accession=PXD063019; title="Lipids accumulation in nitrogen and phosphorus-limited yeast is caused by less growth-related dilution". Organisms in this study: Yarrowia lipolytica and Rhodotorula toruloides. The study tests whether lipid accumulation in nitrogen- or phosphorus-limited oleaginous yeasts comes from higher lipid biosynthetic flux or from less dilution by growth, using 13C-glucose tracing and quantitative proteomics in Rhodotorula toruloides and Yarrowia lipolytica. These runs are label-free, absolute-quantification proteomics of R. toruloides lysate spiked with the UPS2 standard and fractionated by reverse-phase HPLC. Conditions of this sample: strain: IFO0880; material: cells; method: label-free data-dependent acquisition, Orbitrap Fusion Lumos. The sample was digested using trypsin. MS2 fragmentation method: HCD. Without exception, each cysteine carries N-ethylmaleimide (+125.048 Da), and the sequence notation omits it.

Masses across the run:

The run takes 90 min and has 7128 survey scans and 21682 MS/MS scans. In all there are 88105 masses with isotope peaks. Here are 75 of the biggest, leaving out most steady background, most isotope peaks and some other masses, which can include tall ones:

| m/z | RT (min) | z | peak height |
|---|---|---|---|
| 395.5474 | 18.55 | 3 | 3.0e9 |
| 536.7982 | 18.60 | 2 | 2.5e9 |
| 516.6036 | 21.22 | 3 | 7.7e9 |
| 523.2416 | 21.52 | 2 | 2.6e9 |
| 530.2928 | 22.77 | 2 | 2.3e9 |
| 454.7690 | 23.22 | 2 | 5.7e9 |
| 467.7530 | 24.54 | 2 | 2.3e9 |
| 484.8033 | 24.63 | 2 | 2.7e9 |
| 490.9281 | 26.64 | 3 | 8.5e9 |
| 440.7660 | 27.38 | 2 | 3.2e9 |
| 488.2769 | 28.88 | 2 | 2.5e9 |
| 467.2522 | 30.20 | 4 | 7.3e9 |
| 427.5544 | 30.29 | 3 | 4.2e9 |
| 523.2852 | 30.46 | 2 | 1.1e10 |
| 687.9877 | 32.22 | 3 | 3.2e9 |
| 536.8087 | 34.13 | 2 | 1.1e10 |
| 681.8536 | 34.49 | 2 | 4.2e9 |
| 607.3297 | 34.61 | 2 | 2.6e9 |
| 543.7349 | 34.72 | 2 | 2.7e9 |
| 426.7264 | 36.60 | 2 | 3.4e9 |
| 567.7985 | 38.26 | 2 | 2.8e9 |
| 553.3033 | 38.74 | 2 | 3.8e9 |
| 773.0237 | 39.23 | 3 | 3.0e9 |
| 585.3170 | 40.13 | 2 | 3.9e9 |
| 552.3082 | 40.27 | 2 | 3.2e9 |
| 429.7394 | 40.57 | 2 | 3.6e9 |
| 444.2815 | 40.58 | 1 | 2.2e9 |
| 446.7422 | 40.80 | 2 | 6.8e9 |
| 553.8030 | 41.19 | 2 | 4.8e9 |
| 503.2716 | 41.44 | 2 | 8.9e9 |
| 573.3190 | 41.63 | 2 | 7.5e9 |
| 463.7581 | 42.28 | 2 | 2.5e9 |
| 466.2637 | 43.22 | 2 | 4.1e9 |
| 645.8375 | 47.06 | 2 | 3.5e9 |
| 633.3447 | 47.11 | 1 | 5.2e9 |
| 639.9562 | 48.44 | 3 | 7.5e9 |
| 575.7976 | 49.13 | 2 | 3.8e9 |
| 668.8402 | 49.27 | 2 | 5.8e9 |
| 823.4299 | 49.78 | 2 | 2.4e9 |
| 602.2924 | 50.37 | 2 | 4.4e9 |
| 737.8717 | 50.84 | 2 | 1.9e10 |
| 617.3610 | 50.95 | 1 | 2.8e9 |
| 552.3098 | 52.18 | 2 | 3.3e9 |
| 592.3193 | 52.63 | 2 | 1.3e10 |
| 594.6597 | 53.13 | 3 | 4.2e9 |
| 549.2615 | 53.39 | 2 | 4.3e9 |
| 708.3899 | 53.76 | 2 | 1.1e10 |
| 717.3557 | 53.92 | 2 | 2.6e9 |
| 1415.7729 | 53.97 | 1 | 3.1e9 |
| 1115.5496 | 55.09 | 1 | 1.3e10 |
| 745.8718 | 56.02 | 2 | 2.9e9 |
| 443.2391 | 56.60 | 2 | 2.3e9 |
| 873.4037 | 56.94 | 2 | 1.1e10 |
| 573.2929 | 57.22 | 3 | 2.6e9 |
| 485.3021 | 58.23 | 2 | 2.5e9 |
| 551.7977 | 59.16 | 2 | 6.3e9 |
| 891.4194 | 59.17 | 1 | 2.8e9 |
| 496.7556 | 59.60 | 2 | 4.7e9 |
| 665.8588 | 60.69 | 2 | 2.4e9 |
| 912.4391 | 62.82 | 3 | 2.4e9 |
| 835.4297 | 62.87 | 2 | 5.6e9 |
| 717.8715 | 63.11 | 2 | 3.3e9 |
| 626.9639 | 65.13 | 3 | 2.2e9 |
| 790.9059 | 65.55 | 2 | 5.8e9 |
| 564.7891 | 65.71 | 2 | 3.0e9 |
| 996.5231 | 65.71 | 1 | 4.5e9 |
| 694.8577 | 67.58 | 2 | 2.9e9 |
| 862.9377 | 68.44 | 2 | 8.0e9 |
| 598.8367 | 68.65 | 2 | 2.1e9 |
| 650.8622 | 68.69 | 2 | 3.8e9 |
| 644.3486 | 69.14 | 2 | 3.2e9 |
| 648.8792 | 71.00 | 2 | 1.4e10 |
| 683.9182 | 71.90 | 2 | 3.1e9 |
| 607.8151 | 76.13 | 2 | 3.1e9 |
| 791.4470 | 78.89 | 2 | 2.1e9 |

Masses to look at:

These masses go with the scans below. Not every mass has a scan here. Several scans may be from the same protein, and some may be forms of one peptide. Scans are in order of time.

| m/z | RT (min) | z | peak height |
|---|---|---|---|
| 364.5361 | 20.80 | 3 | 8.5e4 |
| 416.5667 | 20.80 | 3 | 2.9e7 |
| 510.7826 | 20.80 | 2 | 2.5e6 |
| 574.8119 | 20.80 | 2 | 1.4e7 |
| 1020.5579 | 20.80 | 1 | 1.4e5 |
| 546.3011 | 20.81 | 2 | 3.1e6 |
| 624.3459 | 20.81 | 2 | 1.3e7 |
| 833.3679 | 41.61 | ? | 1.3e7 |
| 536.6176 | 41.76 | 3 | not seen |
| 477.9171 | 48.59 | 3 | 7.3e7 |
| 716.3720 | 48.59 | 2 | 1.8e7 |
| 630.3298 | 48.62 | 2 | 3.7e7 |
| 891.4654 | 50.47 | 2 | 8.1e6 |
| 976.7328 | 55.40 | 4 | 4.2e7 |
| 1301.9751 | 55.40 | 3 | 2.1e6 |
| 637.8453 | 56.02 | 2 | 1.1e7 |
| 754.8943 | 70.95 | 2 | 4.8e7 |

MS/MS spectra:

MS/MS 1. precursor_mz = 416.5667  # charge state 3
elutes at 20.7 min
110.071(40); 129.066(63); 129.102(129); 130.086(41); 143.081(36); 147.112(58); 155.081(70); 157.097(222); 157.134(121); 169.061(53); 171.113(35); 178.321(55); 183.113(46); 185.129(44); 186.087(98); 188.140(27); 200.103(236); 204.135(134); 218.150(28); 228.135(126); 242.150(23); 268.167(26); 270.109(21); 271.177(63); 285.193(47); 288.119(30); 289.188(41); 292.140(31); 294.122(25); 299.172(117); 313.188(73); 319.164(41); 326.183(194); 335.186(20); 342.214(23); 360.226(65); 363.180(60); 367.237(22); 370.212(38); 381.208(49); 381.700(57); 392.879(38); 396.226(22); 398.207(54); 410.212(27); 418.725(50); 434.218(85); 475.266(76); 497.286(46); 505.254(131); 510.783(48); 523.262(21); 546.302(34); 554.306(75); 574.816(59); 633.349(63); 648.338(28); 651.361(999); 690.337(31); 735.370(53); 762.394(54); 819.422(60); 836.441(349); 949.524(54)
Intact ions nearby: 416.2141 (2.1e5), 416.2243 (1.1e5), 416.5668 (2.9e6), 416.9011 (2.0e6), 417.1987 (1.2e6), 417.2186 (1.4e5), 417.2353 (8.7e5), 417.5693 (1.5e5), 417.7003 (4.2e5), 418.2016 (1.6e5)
Best match: VGAALGQPGHAAAK
Certainty: almost certain
From: HECT-type E3 ubiquitin transferase (FGENESH: predicted gene_6.181, A0A0K3CEP6)
Annotation:
- imm. H, 110.071
- internal-GA, 129.066
- a2, 129.102
- y1-NH3, 130.086
- internal-AA, 143.081
- y1, 147.112
- internal-PG, 155.081
- b2, 157.097
- internal-AL-CO, 157.134
- internal-LG, 171.113
- internal-AL, 185.129
- internal-GQ, 186.087
- internal-GAA, 200.103
- y2, 218.150
- b3, 228.135
- internal-ALG, 242.150
- y3-H2O, 271.177
- y3, 289.188
- internal-PGH, 292.140
- b4, 299.172
- internal-GAAL, 313.188
- y7 2+, 326.183
- y4-H2O, 342.214
- y4, 360.226
- internal-PGHA, 363.180
- internal-ALGQ, 370.212
- y8-NH3 2+, 381.700
- internal-LGQP, 396.226
- y9-NH3 2+, 410.212
- y9 2+, 418.725
- internal-PGHAA, 434.218
- y10 2+, 475.266
- y5, 497.286
- internal-PGHAAA, 505.254
- y11 2+, 510.783
- y12 2+, 546.302
- y6, 554.306
- y13 2+, 574.816
- y7, 651.361
- y8-NH3, 762.394
- y9-NH3, 819.422
- y9, 836.441
- y10, 949.524

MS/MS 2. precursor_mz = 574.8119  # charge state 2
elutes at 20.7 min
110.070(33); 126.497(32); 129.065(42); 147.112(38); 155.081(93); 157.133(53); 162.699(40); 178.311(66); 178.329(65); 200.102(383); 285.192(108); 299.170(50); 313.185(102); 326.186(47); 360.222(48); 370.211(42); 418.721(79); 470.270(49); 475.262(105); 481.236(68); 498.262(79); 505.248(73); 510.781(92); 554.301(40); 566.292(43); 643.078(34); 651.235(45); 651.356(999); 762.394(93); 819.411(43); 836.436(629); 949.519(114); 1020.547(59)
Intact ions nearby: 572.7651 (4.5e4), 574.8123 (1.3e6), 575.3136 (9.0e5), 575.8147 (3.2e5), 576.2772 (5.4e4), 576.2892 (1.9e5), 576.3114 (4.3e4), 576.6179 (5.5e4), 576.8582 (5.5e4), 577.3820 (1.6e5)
Relative to scan 1, this peptide measures about 99.07 Da lighter. The two peak together, so the shorter may have broken off the longer in the ion source. Recurring here: that scan's y6, y7, y7 2+, y9, y9 2+, y10, y10 2+ and y11 2+. Shifted by that mass: scan 1's b3 to 129.065 (b2 here), b4 to 200.102 (b3 here).
Best match: GAALGQPGHAAAK
Certainty: almost certain
From: HECT-type E3 ubiquitin transferase (FGENESH: predicted gene_6.181, A0A0K3CEP6)
Annotation:
- imm. H, 110.070
- b2, 129.065
- y1, 147.112
- internal-PG, 155.081
- b3, 200.102
- a4, 285.192
- internal-LGQ, 299.170
- b4, 313.185
- y7 2+, 326.186
- y4, 360.222
- b5, 370.211
- y9 2+, 418.721
- a6, 470.270
- y10 2+, 475.262
- b6-NH3, 481.236
- b6, 498.262
- internal-PGHAAA, 505.248
- y11 2+, 510.781
- y6, 554.301
- precursor-NH3 2+, 566.292
- y7, 651.356
- y8-NH3, 762.394
- y9-NH3, 819.411
- y9, 836.436
- y10, 949.519
- y11, 1020.547

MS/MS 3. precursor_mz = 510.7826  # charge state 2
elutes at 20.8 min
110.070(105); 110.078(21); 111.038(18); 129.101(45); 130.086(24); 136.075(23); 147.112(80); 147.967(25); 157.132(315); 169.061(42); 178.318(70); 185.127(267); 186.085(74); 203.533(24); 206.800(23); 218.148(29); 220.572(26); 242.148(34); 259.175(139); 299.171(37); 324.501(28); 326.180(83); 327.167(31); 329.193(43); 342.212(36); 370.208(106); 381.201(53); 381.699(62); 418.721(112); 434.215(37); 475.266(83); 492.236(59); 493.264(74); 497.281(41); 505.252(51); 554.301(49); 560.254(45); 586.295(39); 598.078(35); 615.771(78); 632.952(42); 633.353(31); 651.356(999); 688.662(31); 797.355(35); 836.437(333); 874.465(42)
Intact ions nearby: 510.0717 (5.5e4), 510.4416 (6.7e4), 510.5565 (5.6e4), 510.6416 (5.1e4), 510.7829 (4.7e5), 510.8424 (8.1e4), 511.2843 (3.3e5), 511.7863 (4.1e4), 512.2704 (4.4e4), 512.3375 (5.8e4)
Relative to scan 2, the neutral mass is about 128.06 Da lighter. The two peak together, so the shorter may have broken off the longer in the ion source. Recurring here: scan 2's y1, y6, y7, y7 2+, y9, y9 2+ and y10 2+. Shifted by that mass: scan 2's b4 to 185.127 (b2 here), b5 to 242.148 (b3 here), b6 to 370.208 (b4 here).
Best match: ALGQPGHAAAK
Certainty: almost certain
From: HECT-type E3 ubiquitin transferase (FGENESH: predicted gene_6.181, A0A0K3CEP6)
Annotation:
- imm. H, 110.070
- y1-H2O, 129.101
- y1-NH3, 130.086
- y1, 147.112
- a2, 157.132
- b2, 185.127
- internal-GQ, 186.085
- y2, 218.148
- b3, 242.148
- internal-LGQ, 299.171
- y7 2+, 326.180
- y4-H2O, 342.212
- b4, 370.208
- y8-NH3 2+, 381.699
- y9 2+, 418.721
- internal-PGHAA, 434.215
- y10 2+, 475.266
- y5, 497.281
- internal-PGHAAA, 505.252
- y6, 554.301
- y7, 651.356
- y9, 836.437

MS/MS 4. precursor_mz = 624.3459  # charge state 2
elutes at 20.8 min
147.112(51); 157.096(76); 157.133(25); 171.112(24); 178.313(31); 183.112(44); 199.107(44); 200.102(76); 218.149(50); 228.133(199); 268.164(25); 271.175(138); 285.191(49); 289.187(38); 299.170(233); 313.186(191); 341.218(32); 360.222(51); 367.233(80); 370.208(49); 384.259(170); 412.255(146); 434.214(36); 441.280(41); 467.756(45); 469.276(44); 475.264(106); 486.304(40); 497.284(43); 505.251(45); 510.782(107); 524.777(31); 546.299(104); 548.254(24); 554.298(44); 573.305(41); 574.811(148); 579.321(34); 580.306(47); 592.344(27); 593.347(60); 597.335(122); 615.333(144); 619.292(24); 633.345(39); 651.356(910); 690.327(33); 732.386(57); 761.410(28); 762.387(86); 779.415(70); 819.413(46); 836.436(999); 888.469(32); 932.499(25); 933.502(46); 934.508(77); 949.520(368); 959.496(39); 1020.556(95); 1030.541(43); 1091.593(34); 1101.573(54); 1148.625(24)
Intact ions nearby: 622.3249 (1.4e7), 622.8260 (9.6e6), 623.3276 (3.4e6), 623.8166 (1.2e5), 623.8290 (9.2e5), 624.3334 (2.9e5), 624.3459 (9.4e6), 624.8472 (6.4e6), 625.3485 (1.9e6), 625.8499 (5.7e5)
The same neutral mass as scan 1, at another charge and at about the same time. The peaks in common include scan 1's y6, y7, y9, y10, y10 2+, y11 2+, y12 2+ and y13 2+.
Best match: VGAALGQPGHAAAK
Certainty: almost certain
From: HECT-type E3 ubiquitin transferase (FGENESH: predicted gene_6.181, A0A0K3CEP6)
Annotation:
- y1, 147.112
- b2, 157.096
- internal-LG, 171.112
- internal-GAA, 200.102
- y2, 218.149
- b3, 228.133
- y3-H2O, 271.175
- y3, 289.187
- b4, 299.170
- internal-GAAL, 313.186
- y4, 360.222
- internal-ALGQ, 370.208
- a5, 384.259
- b5, 412.255
- internal-PGHAA, 434.214
- a6, 441.280
- b6, 469.276
- y10 2+, 475.264
- y5, 497.284
- internal-PGHAAA, 505.251
- y11 2+, 510.782
- y12 2+, 546.299
- y6, 554.298
- y13 2+, 574.811
- b7-H2O, 579.321
- b7-NH3, 580.306
- b7, 597.335
- precursor-H2O 2+, 615.333
- y7, 651.356
- y8-NH3, 762.387
- y8, 779.415
- y9-NH3, 819.413
- y9, 836.436
- b10, 888.469
- y10-NH3, 932.499
- y10, 949.520
- b11, 959.496
- y11, 1020.556
- b12, 1030.541
- y12, 1091.593
- b13, 1101.573
- y13, 1148.625

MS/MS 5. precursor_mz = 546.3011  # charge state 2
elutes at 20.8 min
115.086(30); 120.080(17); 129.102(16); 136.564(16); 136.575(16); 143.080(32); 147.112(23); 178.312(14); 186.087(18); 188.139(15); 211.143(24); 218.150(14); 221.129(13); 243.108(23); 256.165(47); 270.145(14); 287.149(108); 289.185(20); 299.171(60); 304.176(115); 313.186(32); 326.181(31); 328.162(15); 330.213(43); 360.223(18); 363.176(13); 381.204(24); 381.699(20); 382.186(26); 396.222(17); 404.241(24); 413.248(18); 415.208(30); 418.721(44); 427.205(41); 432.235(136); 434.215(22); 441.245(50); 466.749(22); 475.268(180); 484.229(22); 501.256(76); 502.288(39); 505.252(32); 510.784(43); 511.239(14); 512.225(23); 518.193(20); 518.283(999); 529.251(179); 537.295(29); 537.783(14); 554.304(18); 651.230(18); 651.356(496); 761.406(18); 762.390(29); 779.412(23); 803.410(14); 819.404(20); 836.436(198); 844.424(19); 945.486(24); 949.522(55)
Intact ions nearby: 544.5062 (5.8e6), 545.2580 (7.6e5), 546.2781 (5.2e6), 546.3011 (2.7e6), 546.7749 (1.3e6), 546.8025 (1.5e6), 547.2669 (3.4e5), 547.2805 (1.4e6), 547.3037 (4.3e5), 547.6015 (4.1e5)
Against scan 2, this peptide measures about 57.02 Da lighter. The two peak together, so the shorter may have broken off the longer in the ion source. Recurring here: that scan's y6, y7, y7 2+, y9, y9 2+, y10, y10 2+ and y11 2+. Moved by the same mass: scan 2's b3 to 143.080 (b2 here), b4 to 256.165 (b3 here), b5 to 313.186 (b4 here), b6 to 441.245 (b5 here).
Best match: AALGQPGHAAAK
Certainty: almost certain
From: HECT-type E3 ubiquitin transferase (FGENESH: predicted gene_6.181, A0A0K3CEP6)
Annotation:
- a2, 115.086
- y1-H2O, 129.102
- b2, 143.080
- y1, 147.112
- y2, 218.150
- b3, 256.165
- y3, 289.185
- internal-LGQ, 299.171
- b4, 313.186
- y7 2+, 326.181
- y4, 360.223
- internal-PGHA, 363.176
- y8-NH3 2+, 381.699
- internal-LGQP, 396.222
- a5, 413.248
- y9 2+, 418.721
- internal-PGHAA, 434.215
- b5, 441.245
- y10-NH3 2+, 466.749
- y10 2+, 475.268
- internal-PGHAAA, 505.252
- y11 2+, 510.784
- precursor-H2O 2+, 537.295
- precursor-NH3 2+, 537.783
- y6, 554.304
- y7, 651.356
- y8-NH3, 762.390
- y8, 779.412
- b9, 803.410
- y9-NH3, 819.404
- y9, 836.436
- b11, 945.486
- y10, 949.522

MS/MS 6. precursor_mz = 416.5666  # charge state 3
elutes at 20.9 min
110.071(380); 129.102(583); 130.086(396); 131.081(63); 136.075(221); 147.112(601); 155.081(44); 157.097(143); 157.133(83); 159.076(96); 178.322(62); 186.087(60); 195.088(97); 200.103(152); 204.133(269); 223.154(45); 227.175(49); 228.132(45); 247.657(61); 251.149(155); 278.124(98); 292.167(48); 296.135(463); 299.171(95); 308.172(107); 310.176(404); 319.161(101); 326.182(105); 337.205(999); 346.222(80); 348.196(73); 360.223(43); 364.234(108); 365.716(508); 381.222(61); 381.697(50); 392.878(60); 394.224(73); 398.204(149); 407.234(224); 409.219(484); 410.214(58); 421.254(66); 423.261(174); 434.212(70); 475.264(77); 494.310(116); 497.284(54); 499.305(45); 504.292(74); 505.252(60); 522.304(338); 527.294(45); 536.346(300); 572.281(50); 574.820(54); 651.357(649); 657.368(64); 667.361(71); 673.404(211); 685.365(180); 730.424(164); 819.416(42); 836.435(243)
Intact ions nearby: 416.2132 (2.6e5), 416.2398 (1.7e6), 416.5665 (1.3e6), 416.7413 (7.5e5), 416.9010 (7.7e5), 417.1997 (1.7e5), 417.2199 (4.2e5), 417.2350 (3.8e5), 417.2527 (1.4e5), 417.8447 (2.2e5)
Same precursor as scan 1 and at about the same time. The peaks in common include that scan's y1, y4, y5, y7, y7 2+, y9, y10 2+ and y13 2+.
Best match: VGAALGQPGHAAAK
Certainty: almost certain
From: HECT-type E3 ubiquitin transferase (FGENESH: predicted gene_6.181, A0A0K3CEP6)
Annotation:
- imm. H, 110.071
- a2, 129.102
- y1-NH3, 130.086
- y1, 147.112
- b2, 157.097
- internal-GAA, 200.103
- b3, 228.132
- b4, 299.171
- y7 2+, 326.182
- y4, 360.223
- y8-NH3 2+, 381.697
- y9-NH3 2+, 410.214
- internal-PGHAA, 434.212
- y10 2+, 475.264
- y5, 497.284
- internal-PGHAAA, 505.252
- y13 2+, 574.820
- y7, 651.357
- y9-NH3, 819.416
- y9, 836.435

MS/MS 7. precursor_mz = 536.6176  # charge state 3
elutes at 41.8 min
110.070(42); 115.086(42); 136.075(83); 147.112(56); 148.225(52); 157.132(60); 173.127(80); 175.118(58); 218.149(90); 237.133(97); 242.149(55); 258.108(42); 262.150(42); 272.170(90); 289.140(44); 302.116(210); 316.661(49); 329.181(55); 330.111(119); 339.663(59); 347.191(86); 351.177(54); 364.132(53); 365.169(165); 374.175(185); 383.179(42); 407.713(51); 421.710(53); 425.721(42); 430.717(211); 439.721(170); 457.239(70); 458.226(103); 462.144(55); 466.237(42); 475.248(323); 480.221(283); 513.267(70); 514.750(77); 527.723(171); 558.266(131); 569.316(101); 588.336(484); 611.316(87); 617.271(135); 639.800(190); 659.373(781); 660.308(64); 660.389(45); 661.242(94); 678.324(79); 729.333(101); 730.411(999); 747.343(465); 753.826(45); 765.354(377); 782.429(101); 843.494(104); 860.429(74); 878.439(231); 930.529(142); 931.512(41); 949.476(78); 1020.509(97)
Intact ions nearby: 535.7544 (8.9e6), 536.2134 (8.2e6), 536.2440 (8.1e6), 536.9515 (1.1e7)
Best match: VHNEPTSLAALQEAK
Certainty: almost certain
From: HECT-type E3 ubiquitin transferase (FGENESH: predicted gene_6.181, A0A0K3CEP6)
Annotation:
- imm. H, 110.070
- y1, 147.112
- y2, 218.149
- b2, 237.133
- internal-LQ, 242.149
- internal-QE, 258.108
- b5 2+, 289.140
- y3-H2O, 329.181
- b6 2+, 339.663
- y3, 347.191
- b3, 351.177
- b7-H2O 2+, 374.175
- b7 2+, 383.179
- b8-H2O 2+, 430.717
- b8 2+, 439.721
- y4-H2O, 457.239
- y4-NH3, 458.226
- b9-H2O 2+, 466.237
- y4, 475.248
- b4, 480.221
- y5, 588.336
- y6, 659.373
- b6-H2O, 660.308
- b6, 678.324
- y7, 730.411
- b7-H2O, 747.343
- b7, 765.354
- y8, 843.494
- b8-H2O, 860.429
- b8, 878.439
- y9, 930.529
- b9, 949.476
- b10, 1020.509

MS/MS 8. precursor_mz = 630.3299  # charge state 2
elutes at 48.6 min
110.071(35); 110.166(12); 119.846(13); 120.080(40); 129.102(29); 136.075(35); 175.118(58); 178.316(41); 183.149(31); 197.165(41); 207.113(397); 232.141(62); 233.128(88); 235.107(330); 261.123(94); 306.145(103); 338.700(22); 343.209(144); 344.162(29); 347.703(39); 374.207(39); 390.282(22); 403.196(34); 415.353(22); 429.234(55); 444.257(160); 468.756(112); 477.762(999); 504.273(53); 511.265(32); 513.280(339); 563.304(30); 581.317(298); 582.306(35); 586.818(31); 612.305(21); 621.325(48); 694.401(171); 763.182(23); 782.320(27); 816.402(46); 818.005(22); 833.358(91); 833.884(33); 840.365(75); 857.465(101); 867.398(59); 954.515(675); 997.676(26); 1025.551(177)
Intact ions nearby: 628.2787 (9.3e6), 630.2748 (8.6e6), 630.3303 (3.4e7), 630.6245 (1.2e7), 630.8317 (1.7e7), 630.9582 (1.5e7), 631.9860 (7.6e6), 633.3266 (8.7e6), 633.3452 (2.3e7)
Best match: SFAPYLHTPAR
Certainty: almost certain
From: HECT-type E3 ubiquitin transferase (FGENESH: predicted gene_6.181, A0A0K3CEP6)
Annotation:
- imm. H, 110.071
- imm. F, 120.080
- imm. Y, 136.075
- y1, 175.118
- a2, 207.113
- internal-PY-CO, 233.128
- b2, 235.107
- internal-PY, 261.123
- b3, 306.145
- y6-H2O 2+, 338.700
- y3, 343.209
- y6 2+, 347.703
- internal-PYL, 374.207
- b4, 403.196
- y7 2+, 429.234
- y4, 444.257
- y8-H2O 2+, 468.756
- y8 2+, 477.762
- y9-H2O 2+, 504.273
- internal-PYLH, 511.265
- y9 2+, 513.280
- y5-H2O, 563.304
- y5, 581.317
- y10 2+, 586.818
- precursor-H2O 2+, 621.325
- y6, 694.401
- b7, 816.402
- y7, 857.465
- y8, 954.515
- y9, 1025.551

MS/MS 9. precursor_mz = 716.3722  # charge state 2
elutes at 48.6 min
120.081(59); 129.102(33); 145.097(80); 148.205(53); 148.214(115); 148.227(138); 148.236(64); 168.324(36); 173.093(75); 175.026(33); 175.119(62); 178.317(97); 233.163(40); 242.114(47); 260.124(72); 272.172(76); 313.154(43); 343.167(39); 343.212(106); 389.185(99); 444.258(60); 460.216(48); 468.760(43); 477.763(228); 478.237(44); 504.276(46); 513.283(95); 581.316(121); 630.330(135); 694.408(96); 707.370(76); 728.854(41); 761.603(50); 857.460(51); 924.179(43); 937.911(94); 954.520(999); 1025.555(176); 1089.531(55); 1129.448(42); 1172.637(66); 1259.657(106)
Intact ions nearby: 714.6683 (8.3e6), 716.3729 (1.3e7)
Relative to scan 8, the neutral mass is about 172.08 Da heavier. The two peak together, so the shorter may have broken off the longer in the ion source. Recurring here: that scan's y4, y5, y6, y7, y8, y8 2+, y9 and y9 2+. Shifted by that mass: that scan's b3 to 478.237 (b5 here).
Best match: TASFAPYLHTPAR
Certainty: almost certain
From: HECT-type E3 ubiquitin transferase (FGENESH: predicted gene_6.181, A0A0K3CEP6)
Annotation:
- imm. F, 120.081
- a2, 145.097
- b2, 173.093
- y1, 175.119
- b3-H2O, 242.114
- b3, 260.124
- y3, 343.212
- b4-H2O, 389.185
- y4, 444.258
- b5-H2O, 460.216
- y8-H2O 2+, 468.760
- y8 2+, 477.763
- b5, 478.237
- y9-H2O 2+, 504.276
- y9 2+, 513.283
- y5, 581.316
- y11 2+, 630.330
- y6, 694.408
- precursor-H2O 2+, 707.370
- y7, 857.460
- y8, 954.520
- y9, 1025.555
- b10, 1089.531
- y10, 1172.637
- y11, 1259.657

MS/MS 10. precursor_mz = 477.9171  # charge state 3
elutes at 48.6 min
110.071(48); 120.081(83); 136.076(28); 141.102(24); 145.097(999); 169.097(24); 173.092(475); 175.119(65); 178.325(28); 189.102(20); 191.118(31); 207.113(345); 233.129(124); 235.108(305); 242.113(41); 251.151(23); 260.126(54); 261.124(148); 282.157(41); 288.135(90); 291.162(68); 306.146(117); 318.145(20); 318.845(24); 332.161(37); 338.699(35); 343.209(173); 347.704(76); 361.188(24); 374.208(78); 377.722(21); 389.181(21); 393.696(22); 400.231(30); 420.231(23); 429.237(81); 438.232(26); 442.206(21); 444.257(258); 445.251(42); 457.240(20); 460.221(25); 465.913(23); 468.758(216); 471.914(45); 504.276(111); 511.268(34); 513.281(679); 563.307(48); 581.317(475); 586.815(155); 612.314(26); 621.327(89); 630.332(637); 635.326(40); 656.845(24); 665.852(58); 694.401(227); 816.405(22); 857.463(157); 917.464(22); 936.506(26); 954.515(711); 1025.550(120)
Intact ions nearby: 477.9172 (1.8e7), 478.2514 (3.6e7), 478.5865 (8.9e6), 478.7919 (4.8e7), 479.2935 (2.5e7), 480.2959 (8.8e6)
The same neutral mass as scan 9, at another charge and at about the same time. Recurring here: that scan's y4, y5, y6, y7, y8, y9, y9 2+ and y11 2+.
Best match: TASFAPYLHTPAR
Certainty: almost certain
From: HECT-type E3 ubiquitin transferase (FGENESH: predicted gene_6.181, A0A0K3CEP6)
Annotation:
- imm. H, 110.071
- imm. F, 120.081
- imm. Y, 136.076
- internal-AP-CO, 141.102
- a2, 145.097
- internal-AP, 169.097
- b2, 173.092
- y1, 175.119
- internal-SF-CO, 207.113
- internal-PY-CO, 233.129
- internal-SF, 235.108
- b3-H2O, 242.113
- internal-LH, 251.151
- b3, 260.126
- internal-PY, 261.124
- y5-H2O 2+, 282.157
- internal-ASF-H2O, 288.135
- y5 2+, 291.162
- internal-ASF, 306.146
- internal-APY, 332.161
- y6-H2O 2+, 338.699
- y3, 343.209
- y6 2+, 347.704
- internal-PYL, 374.208
- b4-H2O, 389.181
- y7-H2O 2+, 420.231
- y7 2+, 429.237
- y4, 444.257
- b5-H2O, 460.221
- y8-H2O 2+, 468.758
- precursor-H2O 3+, 471.914
- y9-H2O 2+, 504.276
- internal-PYLH, 511.268
- y9 2+, 513.281
- y5-H2O, 563.307
- y5, 581.317
- y10 2+, 586.815
- internal-PYLHT, 612.314
- y11-H2O 2+, 621.327
- y11 2+, 630.332
- y12-H2O 2+, 656.845
- y12 2+, 665.852
- y6, 694.401
- y7, 857.463
- y8-H2O, 936.506
- y8, 954.515
- y9, 1025.550

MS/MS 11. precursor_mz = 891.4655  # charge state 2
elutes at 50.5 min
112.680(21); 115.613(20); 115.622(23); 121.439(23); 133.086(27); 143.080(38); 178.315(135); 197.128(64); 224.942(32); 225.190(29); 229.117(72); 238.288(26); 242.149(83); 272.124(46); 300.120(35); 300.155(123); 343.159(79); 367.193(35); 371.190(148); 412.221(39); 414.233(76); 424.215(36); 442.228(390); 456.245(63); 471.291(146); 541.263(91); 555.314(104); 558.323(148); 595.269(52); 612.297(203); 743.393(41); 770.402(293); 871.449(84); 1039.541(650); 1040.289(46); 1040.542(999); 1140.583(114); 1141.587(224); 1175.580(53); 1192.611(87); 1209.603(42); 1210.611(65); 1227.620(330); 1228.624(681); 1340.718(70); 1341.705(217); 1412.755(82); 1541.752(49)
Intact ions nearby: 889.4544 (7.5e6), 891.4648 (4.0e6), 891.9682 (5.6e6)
Best match: AAVEAISTPATPDSPNIK
Certainty: almost certain
From: HECT-type E3 ubiquitin transferase (FGENESH: predicted gene_6.181, A0A0K3CEP6)
Annotation:
- b2, 143.080
- internal-VE, 229.117
- b3, 242.149
- internal-PDS, 300.120
- internal-AVE, 300.155
- b4, 371.190
- internal-SPNI, 412.221
- a5, 414.233
- b5-H2O, 424.215
- b5, 442.228
- y4, 471.291
- b6, 555.314
- y5, 558.323
- b8, 743.393
- y7, 770.402
- y8, 871.449
- y10, 1039.541
- y11, 1140.583
- y12-H2O, 1209.603
- y12, 1227.620
- y13, 1340.718

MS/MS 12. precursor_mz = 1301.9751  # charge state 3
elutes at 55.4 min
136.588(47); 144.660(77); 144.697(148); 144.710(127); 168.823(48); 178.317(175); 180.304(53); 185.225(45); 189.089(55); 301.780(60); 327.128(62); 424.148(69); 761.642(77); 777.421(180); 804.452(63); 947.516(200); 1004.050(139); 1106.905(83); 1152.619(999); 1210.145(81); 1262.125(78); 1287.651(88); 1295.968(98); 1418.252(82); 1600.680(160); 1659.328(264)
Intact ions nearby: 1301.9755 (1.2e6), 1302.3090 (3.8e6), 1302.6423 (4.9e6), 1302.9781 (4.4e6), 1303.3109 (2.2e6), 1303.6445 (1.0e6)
Best match: GASENKPQEQGMEVDPAELPATAPQASTSVSTPAPVRR
Certainty: about even
From: HECT-type E3 ubiquitin transferase (FGENESH: predicted gene_6.181, A0A0K3CEP6), if the peptide is right
Annotation:
- internal-ST, 189.089
- b4-H2O, 327.128
- y15 2+, 777.421
- y19 2+, 947.516
- y20 2+, 1004.050
- y23 2+, 1152.619
- y24 2+, 1210.145
- precursor-H2O 3+, 1295.968
- b15, 1600.680
- y32 2+, 1659.328

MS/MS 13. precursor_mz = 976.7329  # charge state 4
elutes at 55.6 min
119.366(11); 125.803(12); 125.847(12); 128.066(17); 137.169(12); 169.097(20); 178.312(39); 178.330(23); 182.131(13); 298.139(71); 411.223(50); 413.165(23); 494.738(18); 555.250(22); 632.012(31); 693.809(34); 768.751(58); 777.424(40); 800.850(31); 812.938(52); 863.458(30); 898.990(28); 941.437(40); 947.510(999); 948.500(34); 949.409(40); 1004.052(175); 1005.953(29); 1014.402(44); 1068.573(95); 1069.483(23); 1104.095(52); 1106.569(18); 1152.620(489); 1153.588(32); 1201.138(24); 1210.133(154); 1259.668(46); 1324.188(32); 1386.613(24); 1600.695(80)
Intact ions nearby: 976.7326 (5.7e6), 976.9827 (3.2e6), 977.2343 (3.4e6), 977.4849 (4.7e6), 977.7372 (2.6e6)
Best match: GASENKPQEQGMEVDPAELPATAPQASTSVSTPAPVRR
Certainty: highly likely
From: HECT-type E3 ubiquitin transferase (FGENESH: predicted gene_6.181, A0A0K3CEP6)
Annotation:
- internal-PA, 169.097
- internal-PAE, 298.139
- internal-PAEL, 411.223
- internal-DPAE, 413.165
- b11-NH3 2+, 555.250
- y19 3+, 632.012
- b13 2+, 693.809
- y23 3+, 768.751
- y15 2+, 777.424
- b15 2+, 800.850
- y16 2+, 812.938
- y17 2+, 863.458
- y18 2+, 898.990
- b9, 941.437
- y19 2+, 947.510
- b18 2+, 949.409
- y20 2+, 1004.052
- b19 2+, 1005.953
- y21 2+, 1068.573
- b10, 1069.483
- y22 2+, 1104.095
- y32 3+, 1106.569
- y23 2+, 1152.620
- y24-H2O 2+, 1201.138
- y24 2+, 1210.133
- y25 2+, 1259.668
- y26 2+, 1324.188
- b13, 1386.613
- b15, 1600.695

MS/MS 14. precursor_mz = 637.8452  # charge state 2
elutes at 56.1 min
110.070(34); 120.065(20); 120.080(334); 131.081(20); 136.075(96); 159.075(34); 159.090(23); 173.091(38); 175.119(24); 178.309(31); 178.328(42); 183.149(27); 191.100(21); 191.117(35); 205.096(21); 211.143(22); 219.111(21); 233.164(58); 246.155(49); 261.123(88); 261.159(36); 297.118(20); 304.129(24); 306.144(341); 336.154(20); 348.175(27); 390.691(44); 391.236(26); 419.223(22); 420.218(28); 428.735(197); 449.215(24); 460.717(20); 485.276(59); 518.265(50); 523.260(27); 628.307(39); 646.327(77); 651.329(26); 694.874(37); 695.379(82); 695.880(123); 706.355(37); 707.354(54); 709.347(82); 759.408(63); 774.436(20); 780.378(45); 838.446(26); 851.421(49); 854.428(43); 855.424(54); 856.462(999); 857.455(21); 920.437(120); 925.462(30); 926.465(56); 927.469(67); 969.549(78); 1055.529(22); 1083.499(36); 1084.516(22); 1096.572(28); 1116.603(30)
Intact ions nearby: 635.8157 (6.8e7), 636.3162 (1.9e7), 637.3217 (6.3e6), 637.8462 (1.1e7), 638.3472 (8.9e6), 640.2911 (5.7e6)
Best match: SAFLPLQTNQR
Certainty: almost certain
From: HECT-type E3 ubiquitin transferase (FGENESH: predicted gene_6.181, A0A0K3CEP6)
Annotation:
- imm. F, 120.080
- a2, 131.081
- b2, 159.075
- y1, 175.119
- internal-LP-CO, 183.149
- internal-AF-CO, 191.117
- internal-LP, 211.143
- internal-AF, 219.111
- internal-FL-CO, 233.164
- internal-FL, 261.159
- b3, 306.144
- a4, 391.236
- b4, 419.223
- y7-NH3 2+, 420.218
- y7 2+, 428.735
- y8 2+, 485.276
- y4, 518.265
- y5-H2O, 628.307
- y5, 646.327
- y6, 759.408
- y7-H2O, 838.446
- y7, 856.462
- y8, 969.549
- y9, 1116.603

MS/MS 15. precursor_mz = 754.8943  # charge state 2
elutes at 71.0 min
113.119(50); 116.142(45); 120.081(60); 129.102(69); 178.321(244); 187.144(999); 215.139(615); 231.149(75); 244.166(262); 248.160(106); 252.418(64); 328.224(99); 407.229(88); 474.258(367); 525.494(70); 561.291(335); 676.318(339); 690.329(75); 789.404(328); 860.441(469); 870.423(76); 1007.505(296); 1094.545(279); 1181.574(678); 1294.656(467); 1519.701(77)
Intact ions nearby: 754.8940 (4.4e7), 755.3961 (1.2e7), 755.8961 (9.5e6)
Best match: TLLSSFAIDSPETK
Certainty: almost certain
From: HECT-type E3 ubiquitin transferase (FGENESH: predicted gene_6.181, A0A0K3CEP6)
Annotation:
- imm. F, 120.081
- y1-H2O, 129.102
- a2, 187.144
- b2, 215.139
- y2, 248.160
- b3, 328.224
- y4, 474.258
- y5, 561.291
- y6, 676.318
- y7, 789.404
- y8, 860.441
- y9, 1007.505
- y10, 1094.545
- y11, 1181.574
- y12, 1294.656

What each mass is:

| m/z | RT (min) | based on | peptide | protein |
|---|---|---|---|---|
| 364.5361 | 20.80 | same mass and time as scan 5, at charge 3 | AALGQPGHAAAK | HECT-type E3 ubiquitin transferase (A0A0K3CEP6) |
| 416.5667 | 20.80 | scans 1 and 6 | VGAALGQPGHAAAK | HECT-type E3 ubiquitin transferase (A0A0K3CEP6) |
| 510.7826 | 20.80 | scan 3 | ALGQPGHAAAK | HECT-type E3 ubiquitin transferase (A0A0K3CEP6) |
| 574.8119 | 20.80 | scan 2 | GAALGQPGHAAAK | HECT-type E3 ubiquitin transferase (A0A0K3CEP6) |
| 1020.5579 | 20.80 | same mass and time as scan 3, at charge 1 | ALGQPGHAAAK | HECT-type E3 ubiquitin transferase (A0A0K3CEP6) |
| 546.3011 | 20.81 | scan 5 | AALGQPGHAAAK | HECT-type E3 ubiquitin transferase (A0A0K3CEP6) |
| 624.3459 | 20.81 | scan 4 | VGAALGQPGHAAAK | HECT-type E3 ubiquitin transferase (A0A0K3CEP6) |
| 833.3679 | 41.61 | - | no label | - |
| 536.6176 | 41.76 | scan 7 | VHNEPTSLAALQEAK | HECT-type E3 ubiquitin transferase (A0A0K3CEP6) |
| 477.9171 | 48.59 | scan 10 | TASFAPYLHTPAR | HECT-type E3 ubiquitin transferase (A0A0K3CEP6) |
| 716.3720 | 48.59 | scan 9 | TASFAPYLHTPAR | HECT-type E3 ubiquitin transferase (A0A0K3CEP6) |
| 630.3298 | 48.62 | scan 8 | SFAPYLHTPAR | HECT-type E3 ubiquitin transferase (A0A0K3CEP6) |
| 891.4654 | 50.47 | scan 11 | AAVEAISTPATPDSPNIK | HECT-type E3 ubiquitin transferase (A0A0K3CEP6) |
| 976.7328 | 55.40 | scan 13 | GASENKPQEQGMEVDPAELPATAPQASTSVSTPAPVRR | HECT-type E3 ubiquitin transferase (A0A0K3CEP6) |
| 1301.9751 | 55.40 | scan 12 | GASENKPQEQGMEVDPAELPATAPQASTSVSTPAPVRR (uncertain) | HECT-type E3 ubiquitin transferase (A0A0K3CEP6), if the peptide is right |
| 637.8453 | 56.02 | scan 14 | SAFLPLQTNQR | HECT-type E3 ubiquitin transferase (A0A0K3CEP6) |
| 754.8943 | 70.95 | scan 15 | TLLSSFAIDSPETK | HECT-type E3 ubiquitin transferase (A0A0K3CEP6) |

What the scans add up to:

- Scans 1, 2, 3, 4, 5, 6, 7, 8, 9, 10, 11, 13, 14 and 15: 11 peptides of HECT-type E3 ubiquitin transferase (FGENESH: predicted gene_6.181, A0A0K3CEP6). These scans cover residues 210-260, 626-640, 1048-1065, 1705-1718, 2558-2568 and 2929-2942 of its 3819 residues. Scan 12 may belong here too.